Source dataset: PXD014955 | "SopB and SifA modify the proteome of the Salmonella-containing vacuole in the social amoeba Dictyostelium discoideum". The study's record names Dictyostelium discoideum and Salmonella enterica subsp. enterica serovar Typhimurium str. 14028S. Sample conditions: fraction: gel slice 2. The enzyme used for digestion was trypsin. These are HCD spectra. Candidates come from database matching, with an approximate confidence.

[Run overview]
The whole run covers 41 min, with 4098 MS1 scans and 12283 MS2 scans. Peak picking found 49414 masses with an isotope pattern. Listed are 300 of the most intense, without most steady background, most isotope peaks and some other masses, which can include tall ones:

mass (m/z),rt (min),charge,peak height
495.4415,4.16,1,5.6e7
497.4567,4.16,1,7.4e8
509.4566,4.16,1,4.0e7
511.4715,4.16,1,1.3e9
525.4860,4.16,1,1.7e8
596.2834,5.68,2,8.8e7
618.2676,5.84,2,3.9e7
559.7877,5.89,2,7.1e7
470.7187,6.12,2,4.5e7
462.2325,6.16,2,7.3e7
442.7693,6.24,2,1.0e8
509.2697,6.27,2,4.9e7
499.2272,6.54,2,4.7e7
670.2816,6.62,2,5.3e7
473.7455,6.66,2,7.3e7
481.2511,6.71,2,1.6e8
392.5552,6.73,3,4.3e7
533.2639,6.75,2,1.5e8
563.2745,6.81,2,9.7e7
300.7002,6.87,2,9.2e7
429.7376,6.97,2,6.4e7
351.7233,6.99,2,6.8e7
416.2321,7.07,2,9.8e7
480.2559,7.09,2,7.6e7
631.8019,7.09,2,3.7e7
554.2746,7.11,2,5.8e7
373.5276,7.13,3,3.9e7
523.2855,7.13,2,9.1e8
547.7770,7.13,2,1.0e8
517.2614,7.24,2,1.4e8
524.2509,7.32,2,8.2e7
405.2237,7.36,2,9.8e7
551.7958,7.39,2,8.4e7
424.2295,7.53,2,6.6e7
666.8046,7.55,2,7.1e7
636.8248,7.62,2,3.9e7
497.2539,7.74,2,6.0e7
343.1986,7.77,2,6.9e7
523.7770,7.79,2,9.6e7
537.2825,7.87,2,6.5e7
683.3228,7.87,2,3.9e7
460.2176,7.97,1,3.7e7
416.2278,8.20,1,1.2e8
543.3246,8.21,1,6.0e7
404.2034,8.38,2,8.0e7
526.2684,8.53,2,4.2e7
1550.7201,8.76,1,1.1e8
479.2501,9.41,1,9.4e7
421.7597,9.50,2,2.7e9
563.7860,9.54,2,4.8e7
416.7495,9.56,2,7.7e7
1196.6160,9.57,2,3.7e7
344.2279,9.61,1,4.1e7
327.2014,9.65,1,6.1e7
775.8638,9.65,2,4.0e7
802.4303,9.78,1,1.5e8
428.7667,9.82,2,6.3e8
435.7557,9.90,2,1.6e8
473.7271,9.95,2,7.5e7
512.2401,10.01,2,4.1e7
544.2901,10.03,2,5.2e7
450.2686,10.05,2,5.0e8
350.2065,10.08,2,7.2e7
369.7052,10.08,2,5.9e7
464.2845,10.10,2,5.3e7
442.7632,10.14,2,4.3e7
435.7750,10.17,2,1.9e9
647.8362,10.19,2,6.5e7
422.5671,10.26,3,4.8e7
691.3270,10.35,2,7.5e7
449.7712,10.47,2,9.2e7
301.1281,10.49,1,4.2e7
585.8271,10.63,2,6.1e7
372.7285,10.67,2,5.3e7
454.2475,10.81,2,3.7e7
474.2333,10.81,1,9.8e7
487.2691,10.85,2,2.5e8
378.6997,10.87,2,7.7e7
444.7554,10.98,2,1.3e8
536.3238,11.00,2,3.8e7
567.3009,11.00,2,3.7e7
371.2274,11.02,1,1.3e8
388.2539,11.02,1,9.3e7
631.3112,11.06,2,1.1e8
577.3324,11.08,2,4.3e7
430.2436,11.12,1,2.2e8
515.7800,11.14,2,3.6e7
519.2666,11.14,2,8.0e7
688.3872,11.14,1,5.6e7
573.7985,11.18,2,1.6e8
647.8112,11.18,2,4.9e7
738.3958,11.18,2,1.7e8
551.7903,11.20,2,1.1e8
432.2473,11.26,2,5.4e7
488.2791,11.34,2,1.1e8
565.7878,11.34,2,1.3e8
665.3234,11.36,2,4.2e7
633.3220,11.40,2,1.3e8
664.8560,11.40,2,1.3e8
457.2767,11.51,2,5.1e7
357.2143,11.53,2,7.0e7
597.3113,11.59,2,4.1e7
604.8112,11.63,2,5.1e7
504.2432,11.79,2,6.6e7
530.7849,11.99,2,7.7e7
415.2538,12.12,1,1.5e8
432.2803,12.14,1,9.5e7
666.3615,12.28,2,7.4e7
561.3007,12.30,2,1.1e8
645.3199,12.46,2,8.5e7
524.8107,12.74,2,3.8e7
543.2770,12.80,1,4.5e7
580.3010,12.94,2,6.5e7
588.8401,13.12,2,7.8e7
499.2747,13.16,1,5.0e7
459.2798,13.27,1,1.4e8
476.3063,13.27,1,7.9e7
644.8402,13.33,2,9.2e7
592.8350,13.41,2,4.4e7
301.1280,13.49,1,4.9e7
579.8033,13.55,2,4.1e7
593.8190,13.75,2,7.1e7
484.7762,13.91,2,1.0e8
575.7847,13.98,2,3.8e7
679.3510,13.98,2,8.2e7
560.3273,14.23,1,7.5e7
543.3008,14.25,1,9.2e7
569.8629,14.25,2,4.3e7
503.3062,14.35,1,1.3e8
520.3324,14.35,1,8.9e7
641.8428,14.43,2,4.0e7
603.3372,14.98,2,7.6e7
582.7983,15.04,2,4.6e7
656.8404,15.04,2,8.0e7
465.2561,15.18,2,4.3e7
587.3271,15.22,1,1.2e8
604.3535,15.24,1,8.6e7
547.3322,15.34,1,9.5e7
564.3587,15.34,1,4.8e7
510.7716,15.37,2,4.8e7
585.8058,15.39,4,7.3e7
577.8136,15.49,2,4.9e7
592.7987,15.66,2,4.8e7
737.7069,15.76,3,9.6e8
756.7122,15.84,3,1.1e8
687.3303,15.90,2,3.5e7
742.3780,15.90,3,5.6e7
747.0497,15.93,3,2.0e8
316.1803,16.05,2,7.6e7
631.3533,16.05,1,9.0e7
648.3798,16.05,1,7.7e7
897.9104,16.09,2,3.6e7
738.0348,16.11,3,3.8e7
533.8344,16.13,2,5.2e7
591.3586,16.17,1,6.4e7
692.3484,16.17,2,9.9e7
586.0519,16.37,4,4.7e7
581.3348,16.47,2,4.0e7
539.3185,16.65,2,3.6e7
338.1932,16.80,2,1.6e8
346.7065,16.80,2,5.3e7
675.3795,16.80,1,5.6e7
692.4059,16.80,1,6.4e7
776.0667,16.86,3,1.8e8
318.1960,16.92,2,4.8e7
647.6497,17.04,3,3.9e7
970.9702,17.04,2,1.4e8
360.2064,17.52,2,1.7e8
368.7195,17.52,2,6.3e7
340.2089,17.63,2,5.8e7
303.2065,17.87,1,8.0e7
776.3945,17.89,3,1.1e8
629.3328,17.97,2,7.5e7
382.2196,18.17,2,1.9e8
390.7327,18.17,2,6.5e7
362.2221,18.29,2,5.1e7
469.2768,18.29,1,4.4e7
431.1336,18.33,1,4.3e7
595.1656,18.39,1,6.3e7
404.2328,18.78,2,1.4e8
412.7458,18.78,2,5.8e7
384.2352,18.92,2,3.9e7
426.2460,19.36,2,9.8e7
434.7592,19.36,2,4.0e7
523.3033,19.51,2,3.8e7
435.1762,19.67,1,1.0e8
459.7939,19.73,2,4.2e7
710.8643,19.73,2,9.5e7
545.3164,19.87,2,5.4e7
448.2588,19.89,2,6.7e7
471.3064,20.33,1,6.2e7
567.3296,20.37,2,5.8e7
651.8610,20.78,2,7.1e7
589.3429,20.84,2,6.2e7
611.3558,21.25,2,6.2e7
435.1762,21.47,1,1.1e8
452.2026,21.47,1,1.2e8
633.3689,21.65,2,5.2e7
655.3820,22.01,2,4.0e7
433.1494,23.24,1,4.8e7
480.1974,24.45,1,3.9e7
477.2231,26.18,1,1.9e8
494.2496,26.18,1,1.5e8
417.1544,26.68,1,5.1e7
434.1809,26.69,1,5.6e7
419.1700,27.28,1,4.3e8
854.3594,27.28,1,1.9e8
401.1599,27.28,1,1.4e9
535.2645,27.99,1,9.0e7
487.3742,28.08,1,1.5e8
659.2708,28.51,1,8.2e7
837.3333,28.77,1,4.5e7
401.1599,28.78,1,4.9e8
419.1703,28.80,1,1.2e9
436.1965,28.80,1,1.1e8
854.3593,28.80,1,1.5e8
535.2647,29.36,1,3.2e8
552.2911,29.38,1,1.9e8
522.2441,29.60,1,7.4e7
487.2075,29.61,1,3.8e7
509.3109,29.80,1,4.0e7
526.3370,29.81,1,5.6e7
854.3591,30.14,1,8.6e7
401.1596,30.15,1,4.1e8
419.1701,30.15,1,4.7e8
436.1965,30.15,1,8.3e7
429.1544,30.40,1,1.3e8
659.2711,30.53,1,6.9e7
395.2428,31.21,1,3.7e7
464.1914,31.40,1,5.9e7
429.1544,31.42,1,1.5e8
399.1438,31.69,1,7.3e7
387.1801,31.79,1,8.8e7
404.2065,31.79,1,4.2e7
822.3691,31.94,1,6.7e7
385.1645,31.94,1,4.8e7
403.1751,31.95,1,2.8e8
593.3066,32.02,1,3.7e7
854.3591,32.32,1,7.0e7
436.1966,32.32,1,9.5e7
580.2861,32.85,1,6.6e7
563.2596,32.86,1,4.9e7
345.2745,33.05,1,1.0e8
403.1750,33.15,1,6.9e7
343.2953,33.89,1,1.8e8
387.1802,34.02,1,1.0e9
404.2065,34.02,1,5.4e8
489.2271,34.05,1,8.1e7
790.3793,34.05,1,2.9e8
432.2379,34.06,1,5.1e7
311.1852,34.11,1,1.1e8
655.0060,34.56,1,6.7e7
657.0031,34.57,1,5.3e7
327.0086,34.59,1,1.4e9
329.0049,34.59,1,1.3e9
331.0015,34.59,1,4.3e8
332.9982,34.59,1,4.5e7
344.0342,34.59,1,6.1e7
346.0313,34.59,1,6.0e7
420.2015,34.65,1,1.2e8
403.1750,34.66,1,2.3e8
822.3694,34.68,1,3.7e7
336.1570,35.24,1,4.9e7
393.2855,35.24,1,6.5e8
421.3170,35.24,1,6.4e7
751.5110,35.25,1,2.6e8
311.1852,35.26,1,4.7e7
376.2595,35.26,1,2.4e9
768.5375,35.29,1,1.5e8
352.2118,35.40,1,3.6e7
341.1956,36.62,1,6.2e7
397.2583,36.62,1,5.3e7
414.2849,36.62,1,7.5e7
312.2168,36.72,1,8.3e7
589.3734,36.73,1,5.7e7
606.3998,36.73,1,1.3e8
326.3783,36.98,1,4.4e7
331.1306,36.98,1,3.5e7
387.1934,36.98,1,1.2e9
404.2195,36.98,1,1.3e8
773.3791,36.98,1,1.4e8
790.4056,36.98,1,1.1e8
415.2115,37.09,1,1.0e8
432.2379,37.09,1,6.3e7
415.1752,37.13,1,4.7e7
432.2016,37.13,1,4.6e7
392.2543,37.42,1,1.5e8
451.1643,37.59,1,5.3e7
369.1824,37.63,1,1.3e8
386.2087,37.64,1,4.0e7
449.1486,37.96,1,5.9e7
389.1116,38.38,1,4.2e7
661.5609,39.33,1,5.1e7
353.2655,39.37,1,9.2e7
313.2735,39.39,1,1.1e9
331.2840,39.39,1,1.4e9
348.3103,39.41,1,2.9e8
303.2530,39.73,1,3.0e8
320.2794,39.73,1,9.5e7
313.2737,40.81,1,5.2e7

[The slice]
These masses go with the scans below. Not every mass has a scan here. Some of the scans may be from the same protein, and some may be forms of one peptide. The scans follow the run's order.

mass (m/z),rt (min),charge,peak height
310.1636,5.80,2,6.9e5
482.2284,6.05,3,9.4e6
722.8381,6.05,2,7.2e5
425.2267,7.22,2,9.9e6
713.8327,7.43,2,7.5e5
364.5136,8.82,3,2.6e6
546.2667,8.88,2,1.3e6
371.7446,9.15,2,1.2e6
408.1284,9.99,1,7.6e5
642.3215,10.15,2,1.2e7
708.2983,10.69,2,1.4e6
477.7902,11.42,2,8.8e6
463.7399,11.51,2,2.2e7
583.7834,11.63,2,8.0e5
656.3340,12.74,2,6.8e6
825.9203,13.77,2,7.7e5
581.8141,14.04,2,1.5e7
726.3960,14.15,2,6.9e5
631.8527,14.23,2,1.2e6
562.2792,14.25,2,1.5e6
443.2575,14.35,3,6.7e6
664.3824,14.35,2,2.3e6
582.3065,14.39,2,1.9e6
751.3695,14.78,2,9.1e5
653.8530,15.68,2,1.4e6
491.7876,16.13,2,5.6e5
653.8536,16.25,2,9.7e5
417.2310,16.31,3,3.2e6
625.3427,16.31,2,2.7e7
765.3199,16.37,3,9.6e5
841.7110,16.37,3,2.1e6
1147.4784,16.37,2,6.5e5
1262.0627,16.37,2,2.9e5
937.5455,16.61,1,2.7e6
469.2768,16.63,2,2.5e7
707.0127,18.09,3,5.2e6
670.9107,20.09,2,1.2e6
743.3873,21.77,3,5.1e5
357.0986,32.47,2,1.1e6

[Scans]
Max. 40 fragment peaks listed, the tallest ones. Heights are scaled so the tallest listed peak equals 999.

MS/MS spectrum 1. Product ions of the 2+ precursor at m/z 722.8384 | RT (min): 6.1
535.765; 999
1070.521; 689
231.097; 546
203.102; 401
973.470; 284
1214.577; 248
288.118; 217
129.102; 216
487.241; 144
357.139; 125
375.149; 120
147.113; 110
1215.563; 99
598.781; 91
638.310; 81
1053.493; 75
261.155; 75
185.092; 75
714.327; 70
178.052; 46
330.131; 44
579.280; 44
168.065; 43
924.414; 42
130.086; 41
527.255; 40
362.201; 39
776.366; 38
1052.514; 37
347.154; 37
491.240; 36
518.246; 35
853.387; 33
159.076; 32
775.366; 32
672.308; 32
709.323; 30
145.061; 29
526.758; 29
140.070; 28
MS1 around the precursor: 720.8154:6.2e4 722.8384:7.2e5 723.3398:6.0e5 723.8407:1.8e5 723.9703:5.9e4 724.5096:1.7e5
Candidate peptides:
* TEGSPPTHFETNK (prob. 99%)
Labelled peaks:
mz,ion
535.765,y9^2
1070.521,y9
231.097,b2
203.102,a2
973.470,y8
1214.577,y11
288.118,b3
129.102,y1-18
487.241,y8^2
357.139,b4-18
375.149,b4
147.113,y1
598.781,y11-18^2
638.310,y5
1053.493,y9-17
261.155,y2
185.092,internal SP
714.327,parent-17^2
579.280,y10^2
130.086,y1-17
527.255,y9-17^2
362.201,y3
1052.514,y9-18
347.154,a4
491.240,y4
775.366,y6
672.308,y12^2
709.323,internal PPTHFE
145.061,internal GS
526.758,y9-18^2

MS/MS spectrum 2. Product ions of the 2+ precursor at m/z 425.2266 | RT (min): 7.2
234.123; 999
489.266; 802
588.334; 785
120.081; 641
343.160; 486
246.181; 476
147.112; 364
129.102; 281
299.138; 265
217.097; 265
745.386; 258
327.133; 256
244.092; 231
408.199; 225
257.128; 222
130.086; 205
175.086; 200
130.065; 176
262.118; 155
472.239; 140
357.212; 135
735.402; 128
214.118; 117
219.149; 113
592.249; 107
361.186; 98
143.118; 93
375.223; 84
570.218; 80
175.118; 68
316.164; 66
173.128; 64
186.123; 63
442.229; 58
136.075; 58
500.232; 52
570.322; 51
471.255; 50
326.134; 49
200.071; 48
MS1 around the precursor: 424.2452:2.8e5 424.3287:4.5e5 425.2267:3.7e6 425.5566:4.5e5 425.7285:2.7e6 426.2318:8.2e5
Candidate peptides:
* NFVNEVK (prob. 99%)
Labelled peaks:
mz,ion
234.123,a2
489.266,y4
588.334,y5
120.081,immonium F
343.160,internal VNE
246.181,y2
147.112,y1
129.102,y1-18
244.092,internal NE
130.086,y1-17
262.118,b2
472.239,y4-17
357.212,y3-18
735.402,y6
214.118,internal VN
361.186,b3
375.223,y3
186.123,internal VN-28
442.229,internal VNEV
570.322,y5-18
471.255,y4-18

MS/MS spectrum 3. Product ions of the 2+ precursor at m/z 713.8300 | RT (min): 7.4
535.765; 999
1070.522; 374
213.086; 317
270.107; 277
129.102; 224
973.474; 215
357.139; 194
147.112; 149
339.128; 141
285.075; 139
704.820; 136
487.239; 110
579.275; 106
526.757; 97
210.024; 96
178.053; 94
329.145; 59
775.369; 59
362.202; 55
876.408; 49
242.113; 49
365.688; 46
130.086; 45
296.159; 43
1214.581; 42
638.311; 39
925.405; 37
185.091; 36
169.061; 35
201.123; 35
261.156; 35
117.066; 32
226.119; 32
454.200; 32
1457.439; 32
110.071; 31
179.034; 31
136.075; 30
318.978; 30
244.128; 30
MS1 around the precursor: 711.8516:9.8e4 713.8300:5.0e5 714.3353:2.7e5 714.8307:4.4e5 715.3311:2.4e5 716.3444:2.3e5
Against scan 1, this peptide measures about 18.02 Da lighter. The peaks in common include scan 1's y5, y6, y8, y8^2, y9, y9^2, y10^2 and y11. Moved by the same mass: scan 1's b2 to 213.086, b3 to 270.107, b4 to 357.139.
Candidate peptides:
* TE[-18.0106]GSPPTHFETNK (prob. 60%)
* T[-18.0106]EGSPPTHFETNK (prob. 30%)
These differ only in where the modification sits.
Labelled peaks for the leading candidate:
mz,ion
535.765,y9^2
1070.522,y9
213.086,b2
270.107,b3
129.102,y1-18
973.474,y8
357.139,b4
147.112,y1
339.128,b4-18
704.820,parent-18^2
487.239,y8^2
579.275,y10^2
526.757,y9-18^2
329.145,a4
775.369,y6
362.202,y3
242.113,a3
130.086,y1-17
296.159,internal PPT
1214.581,y11
638.311,y5
185.091,a2
169.061,internal E[-18.0106]G
261.156,y2
110.071,immonium H
244.128,y2-17

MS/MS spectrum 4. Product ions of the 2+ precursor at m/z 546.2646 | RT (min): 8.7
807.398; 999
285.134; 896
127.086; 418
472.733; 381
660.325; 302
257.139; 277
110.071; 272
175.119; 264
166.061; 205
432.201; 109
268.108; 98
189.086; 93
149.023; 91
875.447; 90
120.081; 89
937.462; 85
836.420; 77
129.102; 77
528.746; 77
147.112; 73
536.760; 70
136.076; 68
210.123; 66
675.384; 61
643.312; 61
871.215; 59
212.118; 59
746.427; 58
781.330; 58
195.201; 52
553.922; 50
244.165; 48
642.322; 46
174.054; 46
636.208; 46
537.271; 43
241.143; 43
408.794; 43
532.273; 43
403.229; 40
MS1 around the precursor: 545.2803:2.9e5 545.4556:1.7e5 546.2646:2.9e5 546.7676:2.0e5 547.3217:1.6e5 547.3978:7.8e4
Candidate peptides:
* FHFQEVER (prob. 99%)
Labelled peaks:
mz,ion
807.398,y6
285.134,b2
472.733,y7^2
660.325,y5
257.139,a2
110.071,immonium H
175.119,y1
432.201,b3
120.081,immonium F
642.322,y5-18
532.273,y4
403.229,y3

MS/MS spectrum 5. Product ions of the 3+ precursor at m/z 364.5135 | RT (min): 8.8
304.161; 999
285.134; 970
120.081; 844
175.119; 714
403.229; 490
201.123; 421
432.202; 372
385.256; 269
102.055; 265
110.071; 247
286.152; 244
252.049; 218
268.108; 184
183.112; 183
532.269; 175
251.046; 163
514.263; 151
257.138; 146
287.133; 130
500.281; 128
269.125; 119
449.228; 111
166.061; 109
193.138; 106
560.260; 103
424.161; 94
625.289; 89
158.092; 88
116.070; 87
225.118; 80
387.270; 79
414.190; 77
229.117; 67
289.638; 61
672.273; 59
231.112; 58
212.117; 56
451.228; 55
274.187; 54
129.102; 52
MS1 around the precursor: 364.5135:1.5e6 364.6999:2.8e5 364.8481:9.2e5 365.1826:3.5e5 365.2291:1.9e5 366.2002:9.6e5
Same neutral mass as scan 4, in a different charge state and at about the same time. Recurring here: that scan's b2, b3, y1, y3 and y4.
Candidate peptides:
* FHFQEVER (prob. 99%)
Labelled peaks:
mz,ion
304.161,y2
285.134,b2
120.081,immonium F
175.119,y1
403.229,y3
201.123,internal EV-28
432.202,b3
102.055,immonium E
110.071,immonium H
286.152,y2-18
532.269,y4
514.263,y4-18
257.138,a2
287.133,y2-17
560.260,b4
158.092,y1-17
414.190,b3-18
229.117,internal EV
672.273,b5-17

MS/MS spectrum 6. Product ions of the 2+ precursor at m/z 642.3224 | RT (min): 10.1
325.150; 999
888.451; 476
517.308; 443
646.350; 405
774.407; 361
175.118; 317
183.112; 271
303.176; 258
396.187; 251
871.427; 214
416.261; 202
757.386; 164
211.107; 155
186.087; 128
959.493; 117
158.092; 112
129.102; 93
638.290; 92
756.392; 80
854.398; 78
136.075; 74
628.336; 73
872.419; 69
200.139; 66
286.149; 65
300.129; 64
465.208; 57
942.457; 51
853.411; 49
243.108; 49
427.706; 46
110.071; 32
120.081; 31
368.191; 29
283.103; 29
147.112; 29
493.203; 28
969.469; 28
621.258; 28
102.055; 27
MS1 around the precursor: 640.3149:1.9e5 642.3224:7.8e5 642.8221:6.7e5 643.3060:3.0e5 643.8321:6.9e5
Candidate peptides:
* [-17.0265]-QVNANQETLQR (prob. 99%)
Labelled peaks:
mz,ion
325.150,b3
888.451,y7
517.308,y4
646.350,y5
774.407,y6
175.118,y1
183.112,a2
303.176,y2
396.187,b4
871.427,y7-17
416.261,y3
757.386,y6-17
211.107,b2
186.087,internal NA
959.493,y8
158.092,y1-17
638.290,b6
756.392,y6-18
628.336,y5-18
286.149,y2-17
300.129,internal NAN
942.457,y8-17
243.108,internal NQ
368.191,a4
493.203,b5-17
621.258,b6-17
102.055,immonium E

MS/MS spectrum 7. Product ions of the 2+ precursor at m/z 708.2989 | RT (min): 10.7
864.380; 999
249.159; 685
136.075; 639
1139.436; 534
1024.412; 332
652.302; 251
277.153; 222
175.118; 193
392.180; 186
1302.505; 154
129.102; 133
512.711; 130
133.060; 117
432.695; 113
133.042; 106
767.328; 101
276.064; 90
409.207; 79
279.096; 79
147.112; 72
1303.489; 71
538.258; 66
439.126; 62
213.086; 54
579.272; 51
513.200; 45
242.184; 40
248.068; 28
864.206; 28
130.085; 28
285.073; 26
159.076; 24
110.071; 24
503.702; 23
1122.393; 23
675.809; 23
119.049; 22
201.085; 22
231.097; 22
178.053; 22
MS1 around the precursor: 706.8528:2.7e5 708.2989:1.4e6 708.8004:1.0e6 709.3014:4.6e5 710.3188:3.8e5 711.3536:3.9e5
Candidate peptides:
* IYDC[+57.0215]PDNSFER (prob. 99%)
Labelled peaks:
mz,ion
864.380,y7
249.159,a2
136.075,immonium Y
1139.436,y9
1024.412,y8
652.302,y5
277.153,b2
175.118,y1
392.180,b3
1302.505,y10
512.711,y8^2
432.695,y7^2
133.042,immonium C(cam)
767.328,y6
276.064,internal DC[+57.0215]
279.096,internal YD
538.258,y4
439.126,internal YDC[+57.0215]
213.086,internal PD
248.068,internal DC[+57.0215]-28
503.702,y8-18^2

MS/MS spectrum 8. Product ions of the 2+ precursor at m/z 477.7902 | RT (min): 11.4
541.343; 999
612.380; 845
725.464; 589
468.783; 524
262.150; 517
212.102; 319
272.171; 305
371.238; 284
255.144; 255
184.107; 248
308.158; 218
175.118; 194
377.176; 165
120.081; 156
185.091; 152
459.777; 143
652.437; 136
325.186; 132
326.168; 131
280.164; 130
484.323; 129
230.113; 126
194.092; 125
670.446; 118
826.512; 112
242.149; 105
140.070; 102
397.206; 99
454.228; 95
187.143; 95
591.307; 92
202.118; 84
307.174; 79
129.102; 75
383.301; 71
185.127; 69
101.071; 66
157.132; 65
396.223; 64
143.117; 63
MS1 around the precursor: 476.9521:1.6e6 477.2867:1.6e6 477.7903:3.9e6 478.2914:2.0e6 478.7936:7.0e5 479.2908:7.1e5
Candidate peptides:
* QTLAGIVPR (prob. 99%)
Labelled peaks:
mz,ion
541.343,y5
612.380,y6
725.464,y7
468.783,parent-18^2
212.102,b2-18
272.171,y2
371.238,y3
255.144,y2-17
175.118,y1
325.186,b3-18
326.168,b3-17
484.323,y4
230.113,b2
826.512,y8
242.149,internal LAG
397.206,b4-17
454.228,b5-17
202.118,a2
185.127,internal LA
101.071,a1
157.132,internal LA-28
396.223,b4-18

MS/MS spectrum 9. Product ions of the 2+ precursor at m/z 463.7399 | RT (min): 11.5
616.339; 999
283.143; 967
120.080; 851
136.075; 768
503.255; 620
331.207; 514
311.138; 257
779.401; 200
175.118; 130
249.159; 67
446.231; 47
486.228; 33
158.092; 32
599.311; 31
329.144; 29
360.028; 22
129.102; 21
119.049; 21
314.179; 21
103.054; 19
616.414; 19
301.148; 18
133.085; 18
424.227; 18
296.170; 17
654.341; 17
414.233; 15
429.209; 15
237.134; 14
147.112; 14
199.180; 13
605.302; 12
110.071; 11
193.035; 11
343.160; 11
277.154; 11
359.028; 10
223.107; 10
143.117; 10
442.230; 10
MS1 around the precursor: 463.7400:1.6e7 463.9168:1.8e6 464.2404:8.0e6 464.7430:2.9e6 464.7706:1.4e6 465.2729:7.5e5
Candidate peptides:
* FYIGDGVR (prob. 99%)
Labelled peaks:
mz,ion
616.339,y6
283.143,a2
120.080,immonium F
136.075,immonium Y
503.255,y5
331.207,y3
311.138,b2
779.401,y7
175.118,y1
249.159,internal YI-28
446.231,y4
486.228,y5-17
158.092,y1-17
599.311,y6-17
329.144,internal GDGV
314.179,y3-17
429.209,y4-17
343.160,internal IGDG
277.154,internal YI

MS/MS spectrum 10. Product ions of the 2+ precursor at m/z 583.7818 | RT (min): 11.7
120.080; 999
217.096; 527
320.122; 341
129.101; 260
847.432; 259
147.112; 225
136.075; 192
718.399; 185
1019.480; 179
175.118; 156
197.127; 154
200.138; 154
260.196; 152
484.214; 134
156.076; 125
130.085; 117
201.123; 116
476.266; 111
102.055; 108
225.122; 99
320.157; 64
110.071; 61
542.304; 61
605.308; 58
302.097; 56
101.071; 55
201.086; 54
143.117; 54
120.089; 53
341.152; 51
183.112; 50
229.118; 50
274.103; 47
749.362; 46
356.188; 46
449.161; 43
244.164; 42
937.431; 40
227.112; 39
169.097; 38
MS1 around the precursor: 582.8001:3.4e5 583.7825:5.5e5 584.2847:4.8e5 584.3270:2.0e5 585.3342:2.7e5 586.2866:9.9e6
Candidate peptides:
* FD[+57.0215]ELESELK (prob. 85%)
* [+57.0215]-FDELESELK (prob. 5%)
These differ only in where the modification sits.
Labelled peaks for the leading candidate:
mz,ion
120.080,immonium F
320.122,b2
129.101,y1-18
847.432,y7
147.112,y1
718.399,y6
1019.480,y8
260.196,y2
130.085,y1-17
476.266,y4
102.055,immonium E
605.308,y5
302.097,internal D[+57.0215]E
449.161,b3

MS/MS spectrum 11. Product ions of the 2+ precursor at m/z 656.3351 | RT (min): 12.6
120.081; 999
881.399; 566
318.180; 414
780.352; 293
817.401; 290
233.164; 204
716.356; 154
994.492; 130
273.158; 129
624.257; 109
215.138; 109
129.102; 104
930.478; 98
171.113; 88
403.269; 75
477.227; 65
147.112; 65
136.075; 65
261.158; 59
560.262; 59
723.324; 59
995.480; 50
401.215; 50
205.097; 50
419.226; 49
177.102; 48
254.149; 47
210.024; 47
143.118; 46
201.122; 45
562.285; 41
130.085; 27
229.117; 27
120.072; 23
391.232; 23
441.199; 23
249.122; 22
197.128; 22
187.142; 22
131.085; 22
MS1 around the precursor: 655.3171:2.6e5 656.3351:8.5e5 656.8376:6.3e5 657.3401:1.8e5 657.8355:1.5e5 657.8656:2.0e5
Candidate peptides:
* LGFITGVM[+15.9949]NTDK (prob. 99%)
Labelled peaks:
mz,ion
120.081,immonium F
881.399,y8
318.180,b3
780.352,y7
817.401,y8-64
233.164,internal FI-28
716.356,y7-64
994.492,y9
624.257,y5
215.138,internal IT
129.102,y1-18
171.113,b2
477.227,y4
147.112,y1
261.158,internal FI
560.262,y5-64
723.324,y6
205.097,internal GF
419.226,internal GFIT
177.102,internal GF-28
143.118,a2
130.085,y1-17
441.199,y8^2
197.128,internal IT-18
187.142,internal IT-28

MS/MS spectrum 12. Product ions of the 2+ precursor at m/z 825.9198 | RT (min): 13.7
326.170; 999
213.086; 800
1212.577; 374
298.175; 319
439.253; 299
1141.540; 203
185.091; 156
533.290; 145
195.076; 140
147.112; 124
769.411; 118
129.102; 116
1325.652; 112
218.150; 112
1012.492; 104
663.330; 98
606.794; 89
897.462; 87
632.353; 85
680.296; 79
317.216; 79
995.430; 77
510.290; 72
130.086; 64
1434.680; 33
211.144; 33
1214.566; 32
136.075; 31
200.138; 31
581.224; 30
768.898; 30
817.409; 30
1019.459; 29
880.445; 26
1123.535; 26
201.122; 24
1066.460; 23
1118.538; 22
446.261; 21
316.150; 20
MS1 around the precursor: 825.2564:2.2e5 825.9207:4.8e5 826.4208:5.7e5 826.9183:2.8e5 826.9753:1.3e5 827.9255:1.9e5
Candidate peptides:
* [+27.9949]-SPLLAEDQHVSEVAK (prob. 85%)
Labelled peaks:
mz,ion
326.170,b3
213.086,b2
1212.577,y11
298.175,a3
439.253,b4
1141.540,y10
185.091,a2
533.290,y5
195.076,b2-18
147.112,y1
769.411,y7
129.102,y1-18
1325.652,y12
218.150,y2
1012.492,y9
663.330,y12^2
606.794,y11^2
897.462,y8
632.353,y6
317.216,y3
510.290,b5
130.086,y1-17
211.144,internal PL
200.138,y2-18
817.409,parent-17^2
1019.459,b9
880.445,y8-17
1123.535,y10-18
201.122,y2-17
1118.538,b10
446.261,y4
316.150,internal VSE

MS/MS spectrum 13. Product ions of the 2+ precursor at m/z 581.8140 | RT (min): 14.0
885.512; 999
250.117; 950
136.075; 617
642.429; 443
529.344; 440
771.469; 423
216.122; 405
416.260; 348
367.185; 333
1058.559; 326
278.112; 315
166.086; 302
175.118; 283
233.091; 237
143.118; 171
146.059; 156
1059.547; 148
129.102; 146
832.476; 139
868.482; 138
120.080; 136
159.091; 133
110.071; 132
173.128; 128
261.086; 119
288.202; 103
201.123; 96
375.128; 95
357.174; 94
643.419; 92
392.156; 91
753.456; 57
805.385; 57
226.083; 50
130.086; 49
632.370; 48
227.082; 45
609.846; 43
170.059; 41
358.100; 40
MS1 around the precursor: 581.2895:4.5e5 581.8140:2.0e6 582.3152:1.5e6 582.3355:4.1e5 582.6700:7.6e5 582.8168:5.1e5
Candidate peptides:
* NYNELIQLR (prob. 99%)
Labelled peaks:
mz,ion
885.512,y7
250.117,a2
136.075,immonium Y
642.429,y5
529.344,y4
771.469,y6
416.260,y3
278.112,b2
175.118,y1
868.482,y7-17
261.086,b2-17
288.202,y2
375.128,b3-17
357.174,internal NEL
392.156,b3
753.456,y6-18

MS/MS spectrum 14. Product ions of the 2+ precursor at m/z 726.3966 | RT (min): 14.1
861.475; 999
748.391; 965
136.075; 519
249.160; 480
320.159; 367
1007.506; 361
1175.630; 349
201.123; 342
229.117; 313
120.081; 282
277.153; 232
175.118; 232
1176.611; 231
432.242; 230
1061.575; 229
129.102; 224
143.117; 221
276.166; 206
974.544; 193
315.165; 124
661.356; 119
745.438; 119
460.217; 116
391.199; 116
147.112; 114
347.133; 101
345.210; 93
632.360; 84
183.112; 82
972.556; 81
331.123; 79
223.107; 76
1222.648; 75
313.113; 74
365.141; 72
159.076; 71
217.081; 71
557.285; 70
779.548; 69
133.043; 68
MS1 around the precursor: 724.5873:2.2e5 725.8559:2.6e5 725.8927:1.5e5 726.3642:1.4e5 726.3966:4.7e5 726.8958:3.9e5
Candidate peptides:
* IYNSLLSSSAQLR (prob. 99%)
Labelled peaks:
mz,ion
861.475,y8
748.391,y7
136.075,immonium Y
249.160,a2
1175.630,y11
201.123,internal SL
277.153,b2
175.118,y1
315.165,internal NSL
661.356,y6
460.217,b4-18
391.199,b3
347.133,internal YNS-18
183.112,internal SL-18
365.141,internal YNS
159.076,internal SA

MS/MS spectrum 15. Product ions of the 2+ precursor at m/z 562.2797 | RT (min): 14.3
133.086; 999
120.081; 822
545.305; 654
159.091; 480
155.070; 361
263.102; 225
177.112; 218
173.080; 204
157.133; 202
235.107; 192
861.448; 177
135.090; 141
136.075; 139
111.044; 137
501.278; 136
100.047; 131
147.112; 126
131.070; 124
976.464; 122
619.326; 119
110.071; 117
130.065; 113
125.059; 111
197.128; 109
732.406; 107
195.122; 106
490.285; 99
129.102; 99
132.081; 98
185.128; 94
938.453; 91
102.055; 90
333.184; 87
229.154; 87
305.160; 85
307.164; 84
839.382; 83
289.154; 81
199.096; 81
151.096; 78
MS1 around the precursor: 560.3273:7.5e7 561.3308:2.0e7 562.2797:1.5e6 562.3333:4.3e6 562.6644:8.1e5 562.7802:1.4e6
Candidate peptides:
* FDELESE[+14.0157]LK (prob. 85%)
Labelled peaks:
mz,ion
120.081,immonium F
263.102,b2
235.107,a2
861.448,y7
147.112,y1
976.464,y8
619.326,y5
732.406,y6
490.285,y4
129.102,y1-18
102.055,immonium E

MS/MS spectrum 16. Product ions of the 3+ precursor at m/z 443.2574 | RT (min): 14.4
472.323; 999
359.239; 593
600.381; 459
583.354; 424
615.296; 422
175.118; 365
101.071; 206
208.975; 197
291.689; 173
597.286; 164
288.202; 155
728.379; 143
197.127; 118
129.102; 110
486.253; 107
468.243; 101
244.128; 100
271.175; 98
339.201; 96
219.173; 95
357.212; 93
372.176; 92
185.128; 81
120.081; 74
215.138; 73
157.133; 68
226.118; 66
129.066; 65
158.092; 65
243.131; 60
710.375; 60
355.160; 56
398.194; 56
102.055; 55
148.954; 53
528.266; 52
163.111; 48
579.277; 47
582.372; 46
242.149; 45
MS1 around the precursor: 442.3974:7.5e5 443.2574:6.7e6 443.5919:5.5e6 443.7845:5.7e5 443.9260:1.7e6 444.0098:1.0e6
Candidate peptides:
* DKIEEIQLALR (prob. 99%)
Labelled peaks:
mz,ion
472.323,y4
359.239,y3
600.381,y5
583.354,y5-17
615.296,b5
175.118,y1
101.071,immonium Q
597.286,b5-18
288.202,y2
728.379,b6
486.253,b4
468.243,b4-18
244.128,b2
271.175,y2-17
339.201,b3-18
357.212,b3
372.176,internal IEE
185.128,internal LA
215.138,internal IE-28
157.133,internal LA-28
226.118,b2-18
158.092,y1-17
243.131,internal IE
710.375,b6-18
102.055,immonium E
242.149,internal IQ

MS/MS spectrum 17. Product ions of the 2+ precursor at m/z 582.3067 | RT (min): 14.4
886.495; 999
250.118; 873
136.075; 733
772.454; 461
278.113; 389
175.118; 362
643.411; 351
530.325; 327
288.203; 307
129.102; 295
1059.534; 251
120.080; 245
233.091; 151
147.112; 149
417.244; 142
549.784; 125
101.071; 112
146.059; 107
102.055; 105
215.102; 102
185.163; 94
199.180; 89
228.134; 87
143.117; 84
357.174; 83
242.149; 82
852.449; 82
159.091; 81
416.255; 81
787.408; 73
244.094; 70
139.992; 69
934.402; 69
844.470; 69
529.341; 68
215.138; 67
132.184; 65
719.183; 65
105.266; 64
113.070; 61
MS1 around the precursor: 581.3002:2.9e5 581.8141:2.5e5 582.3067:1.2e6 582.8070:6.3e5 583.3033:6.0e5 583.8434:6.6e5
Compared with scan 13, this peptide measures about 0.99 Da heavier. Recurring here: scan 13's b2, y1 and y2. Moved by the same mass: that scan's y3 to 417.244, y4 to 530.325, y5 to 643.411, y6 to 772.454, y7 to 886.495.
Candidate peptides:
* NYNELIQ[+0.9840]LR (prob. 99%)
Labelled peaks:
mz,ion
886.495,y7
250.118,a2
136.075,immonium Y
772.454,y6
278.113,b2
175.118,y1
643.411,y5
530.325,y4
288.203,y2
417.244,y3
102.055,immonium E
357.174,internal NEL

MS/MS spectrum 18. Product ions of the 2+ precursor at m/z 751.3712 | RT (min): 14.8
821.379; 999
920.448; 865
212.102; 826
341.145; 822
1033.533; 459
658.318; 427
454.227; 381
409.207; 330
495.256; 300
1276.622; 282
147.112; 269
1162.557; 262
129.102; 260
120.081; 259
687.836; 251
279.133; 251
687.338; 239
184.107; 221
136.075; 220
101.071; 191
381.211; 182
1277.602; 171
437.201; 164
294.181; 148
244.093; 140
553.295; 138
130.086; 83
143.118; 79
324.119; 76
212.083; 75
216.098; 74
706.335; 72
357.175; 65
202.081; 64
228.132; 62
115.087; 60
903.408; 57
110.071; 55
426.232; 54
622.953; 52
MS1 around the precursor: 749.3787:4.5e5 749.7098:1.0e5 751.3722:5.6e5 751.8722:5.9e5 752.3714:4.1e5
Candidate peptides:
* GAPNELVYYNSFK (prob. 99%)
Labelled peaks:
mz,ion
821.379,y6
920.448,y7
212.102,internal PN
341.145,internal PNE
1033.533,y8
658.318,y5
454.227,internal PNEL
495.256,y4
1276.622,y10
147.112,y1
129.102,y1-18
120.081,immonium F
687.836,y11^2 iso1
687.338,y11^2
184.107,internal PN-28
136.075,immonium Y
101.071,a2
381.211,y3
294.181,y2
244.093,internal NE
553.295,internal PNELV
130.086,y1-17
216.098,internal NE-28
357.175,internal NEL
202.081,internal NS

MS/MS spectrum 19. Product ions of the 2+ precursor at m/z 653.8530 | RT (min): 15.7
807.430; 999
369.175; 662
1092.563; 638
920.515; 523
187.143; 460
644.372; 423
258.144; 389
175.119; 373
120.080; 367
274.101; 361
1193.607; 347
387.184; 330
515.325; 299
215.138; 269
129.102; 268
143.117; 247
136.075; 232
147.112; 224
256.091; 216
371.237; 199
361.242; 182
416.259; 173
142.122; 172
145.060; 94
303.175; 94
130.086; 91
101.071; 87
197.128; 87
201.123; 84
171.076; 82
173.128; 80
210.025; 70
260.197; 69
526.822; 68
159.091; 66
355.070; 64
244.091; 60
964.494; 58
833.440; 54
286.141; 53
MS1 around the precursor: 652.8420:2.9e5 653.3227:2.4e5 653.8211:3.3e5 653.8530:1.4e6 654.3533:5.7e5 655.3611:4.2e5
Candidate peptides:
* ITD[+57.0215]LYEVLQR (prob. 90%)
Labelled peaks:
mz,ion
807.430,y6
369.175,b3-18
1092.563,y8
920.515,y7
187.143,a2
644.372,y5
258.144,internal D[+57.0215]L-28
175.119,y1
274.101,internal TD[+57.0215]
1193.607,y9
387.184,b3
515.325,y4
215.138,b2
136.075,immonium Y
256.091,internal TD[+57.0215]-18
416.259,y3
303.175,y2
101.071,immonium Q
197.128,b2-18
286.141,internal D[+57.0215]L

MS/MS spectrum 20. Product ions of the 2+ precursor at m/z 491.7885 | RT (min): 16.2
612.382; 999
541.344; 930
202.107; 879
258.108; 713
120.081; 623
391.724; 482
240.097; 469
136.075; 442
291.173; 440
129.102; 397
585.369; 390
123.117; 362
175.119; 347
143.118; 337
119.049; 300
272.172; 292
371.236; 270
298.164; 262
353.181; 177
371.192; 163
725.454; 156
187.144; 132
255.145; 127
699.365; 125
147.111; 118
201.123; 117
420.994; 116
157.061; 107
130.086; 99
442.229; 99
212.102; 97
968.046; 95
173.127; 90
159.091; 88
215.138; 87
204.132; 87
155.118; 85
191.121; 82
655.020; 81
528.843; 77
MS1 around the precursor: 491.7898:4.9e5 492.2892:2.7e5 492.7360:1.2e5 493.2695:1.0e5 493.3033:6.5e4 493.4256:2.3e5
Compared with scan 8, the neutral mass is about 28.00 Da heavier. Recurring here: that scan's y1, y2, y3, y5 and y6. Moved by the same mass: that scan's b2 to 258.108.
Candidate peptides:
* [+27.9949]-QTLAGIVPR (prob. 90%)
Labelled peaks:
mz,ion
612.382,y6
541.344,y5
258.108,b2
240.097,b2-18
175.119,y1
272.172,y2
371.236,y3
353.181,b3-18
371.192,b3
187.144,internal TL-28
255.145,y2-17
157.061,b1
442.229,b4
215.138,internal TL

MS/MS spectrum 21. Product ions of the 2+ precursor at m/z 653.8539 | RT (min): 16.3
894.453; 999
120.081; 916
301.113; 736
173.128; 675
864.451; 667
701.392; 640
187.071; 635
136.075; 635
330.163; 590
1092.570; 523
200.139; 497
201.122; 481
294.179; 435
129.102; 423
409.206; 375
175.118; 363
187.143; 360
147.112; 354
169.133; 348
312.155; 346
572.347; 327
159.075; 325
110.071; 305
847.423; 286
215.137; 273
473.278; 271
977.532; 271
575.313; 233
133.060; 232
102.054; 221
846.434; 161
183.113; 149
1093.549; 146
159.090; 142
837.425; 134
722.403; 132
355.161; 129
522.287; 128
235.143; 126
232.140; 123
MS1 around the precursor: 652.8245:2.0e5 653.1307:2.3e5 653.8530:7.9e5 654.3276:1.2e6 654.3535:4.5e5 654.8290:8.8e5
Candidate peptides: no peptide assigned

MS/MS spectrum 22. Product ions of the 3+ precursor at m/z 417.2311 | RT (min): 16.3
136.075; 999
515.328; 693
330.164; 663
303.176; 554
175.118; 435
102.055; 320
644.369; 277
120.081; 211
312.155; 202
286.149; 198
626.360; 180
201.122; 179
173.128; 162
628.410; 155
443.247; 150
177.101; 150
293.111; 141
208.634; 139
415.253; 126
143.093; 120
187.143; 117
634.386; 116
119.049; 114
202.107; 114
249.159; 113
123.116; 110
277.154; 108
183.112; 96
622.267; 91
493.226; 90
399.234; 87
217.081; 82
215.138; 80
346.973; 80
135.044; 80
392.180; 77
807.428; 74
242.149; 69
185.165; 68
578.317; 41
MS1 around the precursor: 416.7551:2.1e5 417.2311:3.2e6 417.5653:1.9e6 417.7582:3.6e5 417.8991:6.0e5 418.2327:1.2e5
Against scan 19, the neutral mass is about 57.02 Da lighter. Recurring here: scan 19's b2, y1, y2, y4, y5 and y6. Shifted by that mass: that scan's b3 to 330.164.
Candidate peptides:
* ITDLYEVLQR (prob. 99%)
Labelled peaks:
mz,ion
136.075,immonium Y
515.328,y4
330.164,b3
303.176,y2
175.118,y1
102.055,immonium E
644.369,y5
312.155,b3-18
286.149,y2-17
626.360,y5-18
443.247,b4
293.111,internal YE
208.634,y3^2
415.253,a4
187.143,a2
249.159,internal LY-28
277.154,internal LY
493.226,internal TDLY
399.234,y3-17
217.081,internal TD
215.138,b2
392.180,internal DLY
807.428,y6
242.149,internal LQ

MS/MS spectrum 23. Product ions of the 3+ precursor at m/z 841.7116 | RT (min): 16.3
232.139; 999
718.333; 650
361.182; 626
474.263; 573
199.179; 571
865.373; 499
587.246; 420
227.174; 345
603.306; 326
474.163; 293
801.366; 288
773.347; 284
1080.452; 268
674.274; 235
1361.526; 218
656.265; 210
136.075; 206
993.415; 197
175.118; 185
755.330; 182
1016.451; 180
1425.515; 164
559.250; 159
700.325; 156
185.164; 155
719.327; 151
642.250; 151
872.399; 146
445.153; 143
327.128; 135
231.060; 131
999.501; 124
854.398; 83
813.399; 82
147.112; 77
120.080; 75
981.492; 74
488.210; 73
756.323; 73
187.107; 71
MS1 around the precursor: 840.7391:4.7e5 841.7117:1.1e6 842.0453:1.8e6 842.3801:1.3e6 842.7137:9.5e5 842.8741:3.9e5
Candidate peptides:
* LLPDNM[+15.9949]LSVVDDDSQM[+15.9949]DELEGR (prob. 99%)
Labelled peaks:
mz,ion
232.139,y2
718.333,y6
361.182,y3
474.263,y4
199.179,a2
865.373,y7
587.246,internal PDNM[+15.9949]L
227.174,b2
603.306,y5
474.163,internal PDNM[+15.9949]
801.366,y7-64
1080.452,y9
674.274,internal PDNM[+15.9949]LS
993.415,y8
175.118,y1
1016.451,y9-64
1425.515,y12
700.325,b6
445.153,internal VDDD
327.128,internal PDN
231.060,internal DD
999.501,b9
813.399,b7
981.492,b9-18
488.210,y8-18^2
187.107,internal SV

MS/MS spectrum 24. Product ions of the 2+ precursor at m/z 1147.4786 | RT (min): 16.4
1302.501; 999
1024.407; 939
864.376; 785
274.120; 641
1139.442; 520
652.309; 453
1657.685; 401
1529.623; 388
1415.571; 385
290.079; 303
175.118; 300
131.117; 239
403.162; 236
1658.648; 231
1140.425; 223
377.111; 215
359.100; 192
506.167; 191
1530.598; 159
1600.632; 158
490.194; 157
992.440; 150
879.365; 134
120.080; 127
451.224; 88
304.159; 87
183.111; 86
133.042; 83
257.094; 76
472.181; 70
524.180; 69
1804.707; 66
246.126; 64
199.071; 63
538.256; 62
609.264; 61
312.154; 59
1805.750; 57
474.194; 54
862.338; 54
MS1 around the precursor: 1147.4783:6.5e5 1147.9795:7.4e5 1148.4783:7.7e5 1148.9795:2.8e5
Relative to scan 7, this peptide measures about 878.36 Da heavier. Recurring here: scan 7's y1, y4, y5, y7, y8, y9 and y10.
Candidate peptides:
* IC[+57.0215]ESFGANIYDC[+57.0215]PDNSFER (prob. 99%)
Labelled peaks:
mz,ion
1302.501,y10
1024.407,y8
864.376,y7
274.120,b2
1139.442,y9
652.309,y5
1657.685,y14
1529.623,y12
1415.571,y11
290.079,internal C[+57.0215]E
175.118,y1
403.162,b3
377.111,internal C[+57.0215]ES
359.100,internal C[+57.0215]ES-18
1600.632,y13
490.194,b4
992.440,b9
879.365,b8
120.080,immonium F
451.224,y3
304.159,y2
133.042,immonium C(cam)
472.181,b4-18
524.180,internal C[+57.0215]ESF
246.126,a2
538.256,y4
862.338,b8-17

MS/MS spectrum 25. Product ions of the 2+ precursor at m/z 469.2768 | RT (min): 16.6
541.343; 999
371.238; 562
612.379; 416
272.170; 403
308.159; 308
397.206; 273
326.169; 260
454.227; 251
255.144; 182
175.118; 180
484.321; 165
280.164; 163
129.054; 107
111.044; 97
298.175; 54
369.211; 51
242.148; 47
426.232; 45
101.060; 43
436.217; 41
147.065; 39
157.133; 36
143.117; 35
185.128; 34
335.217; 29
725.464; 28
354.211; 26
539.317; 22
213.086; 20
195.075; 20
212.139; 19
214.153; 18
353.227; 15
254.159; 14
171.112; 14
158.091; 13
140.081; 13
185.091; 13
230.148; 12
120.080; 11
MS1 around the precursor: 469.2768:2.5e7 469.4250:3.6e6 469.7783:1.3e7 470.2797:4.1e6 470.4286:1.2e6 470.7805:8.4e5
Relative to scan 8, the neutral mass is about 17.03 Da lighter. Shared peaks include scan 8's y1, y2, y3, y4, y5, y6 and y7. Shifted by that mass: that scan's b2 to 213.086.
Candidate peptides:
* [-17.0265]-QTLAGIVPR (prob. 99%)
Labelled peaks:
mz,ion
541.343,y5
371.238,y3
612.379,y6
272.170,y2
308.159,b3-18
397.206,b4
326.169,b3
454.227,b5
255.144,y2-17
175.118,y1
484.321,y4
298.175,a3
369.211,a4
242.148,internal LAG
426.232,a5
436.217,b5-18
157.133,internal LA-28
143.117,internal GI-28
185.128,internal LA
725.464,y7
354.211,y3-17
213.086,b2
195.075,b2-18
353.227,y3-18
254.159,y2-18
171.112,internal GI
158.091,y1-17
185.091,a2

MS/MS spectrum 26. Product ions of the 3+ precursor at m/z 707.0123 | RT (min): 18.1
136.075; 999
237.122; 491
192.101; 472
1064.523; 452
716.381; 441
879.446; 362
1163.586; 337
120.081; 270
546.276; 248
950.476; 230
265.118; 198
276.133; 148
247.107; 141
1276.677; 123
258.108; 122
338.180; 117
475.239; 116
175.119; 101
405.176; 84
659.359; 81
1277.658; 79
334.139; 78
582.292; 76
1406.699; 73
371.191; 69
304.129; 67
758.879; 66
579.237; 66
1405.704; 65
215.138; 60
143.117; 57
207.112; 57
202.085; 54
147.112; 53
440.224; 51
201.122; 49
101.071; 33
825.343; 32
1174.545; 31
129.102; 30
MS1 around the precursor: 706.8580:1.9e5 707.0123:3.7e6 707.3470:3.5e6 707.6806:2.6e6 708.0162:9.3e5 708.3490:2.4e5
Candidate peptides:
* YTSSFQEIVNAYGIAHYR (prob. 99%)
Labelled peaks:
mz,ion
136.075,immonium Y
237.122,a2
1064.523,y9
716.381,y6
879.446,y7
1163.586,y10
120.081,immonium F
546.276,y4
950.476,y8
265.118,b2
276.133,internal FQ
247.107,b2-18
1276.677,y11
258.108,internal QE
338.180,y2
475.239,y3
175.119,y1
405.176,internal FQE
659.359,y5
334.139,b3-18
582.292,y10^2
1406.699,y12 iso1
371.191,internal QEI
758.879,y13-17^2
1405.704,y12
440.224,y7^2
101.071,immonium Q
825.343,b7-18

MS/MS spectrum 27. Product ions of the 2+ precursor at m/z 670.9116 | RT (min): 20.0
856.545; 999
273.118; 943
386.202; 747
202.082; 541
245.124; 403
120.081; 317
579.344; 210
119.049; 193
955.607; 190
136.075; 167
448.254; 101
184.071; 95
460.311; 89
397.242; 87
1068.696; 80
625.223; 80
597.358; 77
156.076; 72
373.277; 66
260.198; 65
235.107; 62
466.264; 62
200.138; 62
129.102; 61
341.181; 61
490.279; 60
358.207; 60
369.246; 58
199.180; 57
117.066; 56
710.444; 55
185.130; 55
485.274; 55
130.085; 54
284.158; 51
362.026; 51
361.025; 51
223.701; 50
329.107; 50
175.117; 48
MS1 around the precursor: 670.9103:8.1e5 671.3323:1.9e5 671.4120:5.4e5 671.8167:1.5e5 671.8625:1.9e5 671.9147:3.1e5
Candidate peptides:
* [+57.0215]-SGALVPSVLSIIK (prob. 70%)
Labelled peaks:
mz,ion
856.545,y8
273.118,b3
386.202,b4
202.082,b2
245.124,a3
955.607,y9
184.071,b2-18
460.311,y4
397.242,internal LVPS
1068.696,y10
597.358,internal PSVLSI
373.277,y3
260.198,y2
129.102,y1-18
358.207,a4
117.066,a1
185.130,internal AL
485.274,b5
130.085,y1-17
284.158,internal VPS

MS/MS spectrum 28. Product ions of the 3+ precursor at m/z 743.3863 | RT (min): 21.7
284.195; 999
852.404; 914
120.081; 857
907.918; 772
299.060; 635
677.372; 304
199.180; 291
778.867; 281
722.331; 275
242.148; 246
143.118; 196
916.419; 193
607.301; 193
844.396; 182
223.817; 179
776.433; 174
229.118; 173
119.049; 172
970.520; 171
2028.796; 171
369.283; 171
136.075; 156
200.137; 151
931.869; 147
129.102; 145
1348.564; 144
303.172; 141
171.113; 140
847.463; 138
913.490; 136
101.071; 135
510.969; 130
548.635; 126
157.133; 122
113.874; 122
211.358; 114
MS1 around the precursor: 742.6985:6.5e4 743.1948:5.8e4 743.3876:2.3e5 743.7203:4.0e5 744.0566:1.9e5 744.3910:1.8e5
Candidate peptides:
* LGLIQFLDDNEH[+57.0215]VNLFQR (prob. 40%)
* LGLIQFLDDNE[+57.0215]HVNLFQR (prob. 25%)
These differ only in where the modification sits.
Labelled peaks for the leading candidate:
mz,ion
284.195,b3
852.404,y13^2
120.081,immonium F
907.918,y14-17^2
677.372,y5
778.867,y12^2
722.331,y11^2
242.148,internal IQ
143.118,a2
916.419,y14^2
607.301,y9^2
776.433,y6
229.118,internal LD
970.520,y7
303.172,y2
171.113,b2
101.071,immonium Q

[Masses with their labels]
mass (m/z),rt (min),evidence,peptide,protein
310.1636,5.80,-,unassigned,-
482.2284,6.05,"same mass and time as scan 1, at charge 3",TEGSPPTHFETNK,vatM
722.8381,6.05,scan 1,TEGSPPTHFETNK,vatM
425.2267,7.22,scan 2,NFVNEVK,vatM
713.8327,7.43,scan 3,TE[-18.0106]GSPPTHFETNK (site uncertain),vatM
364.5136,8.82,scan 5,FHFQEVER,vatM
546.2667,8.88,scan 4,FHFQEVER,vatM
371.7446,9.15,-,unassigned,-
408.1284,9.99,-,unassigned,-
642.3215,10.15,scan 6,[-17.0265]-QVNANQETLQR,vatM
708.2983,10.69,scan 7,IYDC[+57.0215]PDNSFER,vatM
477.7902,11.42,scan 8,QTLAGIVPR,vatM
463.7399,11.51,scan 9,FYIGDGVR,vatM
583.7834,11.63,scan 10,FD[+57.0215]ELESELK (site uncertain),vatM
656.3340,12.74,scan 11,LGFITGVM[+15.9949]NTDK,vatM
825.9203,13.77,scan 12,[+27.9949]-SPLLAEDQHVSEVAK,vatM
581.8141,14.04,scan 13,NYNELIQLR,vatM
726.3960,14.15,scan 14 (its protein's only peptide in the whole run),IYNSLLSSSAQLR,EGF-like domain-containing protein (Q54XX7) (rests on one peptide)
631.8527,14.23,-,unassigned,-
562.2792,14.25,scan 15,FDELESE[+14.0157]LK,vatM
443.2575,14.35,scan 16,DKIEEIQLALR,vatM
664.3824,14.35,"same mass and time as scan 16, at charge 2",DKIEEIQLALR,vatM
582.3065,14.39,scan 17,NYNELIQ[+0.9840]LR,vatM
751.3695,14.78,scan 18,GAPNELVYYNSFK,vatM
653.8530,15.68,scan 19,ITD[+57.0215]LYEVLQR,vatM
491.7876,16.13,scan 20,[+27.9949]-QTLAGIVPR,vatM
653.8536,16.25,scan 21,unassigned,-
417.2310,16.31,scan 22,ITDLYEVLQR,vatM
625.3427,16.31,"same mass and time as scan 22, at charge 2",ITDLYEVLQR,vatM
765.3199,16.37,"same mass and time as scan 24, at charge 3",IC[+57.0215]ESFGANIYDC[+57.0215]PDNSFER,vatM
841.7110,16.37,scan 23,LLPDNM[+15.9949]LSVVDDDSQM[+15.9949]DELEGR,vatM
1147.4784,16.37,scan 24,IC[+57.0215]ESFGANIYDC[+57.0215]PDNSFER,vatM
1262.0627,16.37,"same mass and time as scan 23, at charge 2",LLPDNM[+15.9949]LSVVDDDSQM[+15.9949]DELEGR,vatM
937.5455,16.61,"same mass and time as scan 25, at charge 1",[-17.0265]-QTLAGIVPR,vatM
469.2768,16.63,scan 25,[-17.0265]-QTLAGIVPR,vatM
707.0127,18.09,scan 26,YTSSFQEIVNAYGIAHYR,vatM
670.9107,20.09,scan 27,[+57.0215]-SGALVPSVLSIIK (uncertain),"vatM, if the peptide is right"
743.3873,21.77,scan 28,LGLIQFLDDNEH[+57.0215]VNLFQR (only a guess),"vatM, if the peptide is right"
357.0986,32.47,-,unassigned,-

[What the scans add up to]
- Scans 1, 2, 3, 4, 5, 6, 7, 8, 9, 10, 11, 12, 13, 15, 16, 17, 18, 19, 20, 22, 23, 24, 25 and 26: 17 peptides of Vacuolar proton translocating ATPase 100 kDa subunit (vatM, Q54E04). These scans cover residues 54-60, 85-135, 163-177, 182-193, 250-268, 279-288, 295-303, 342-352, 371-401, 520-532, 662-669 and 793-800 of its 815 residues. Scans 27 and 28 may belong here too.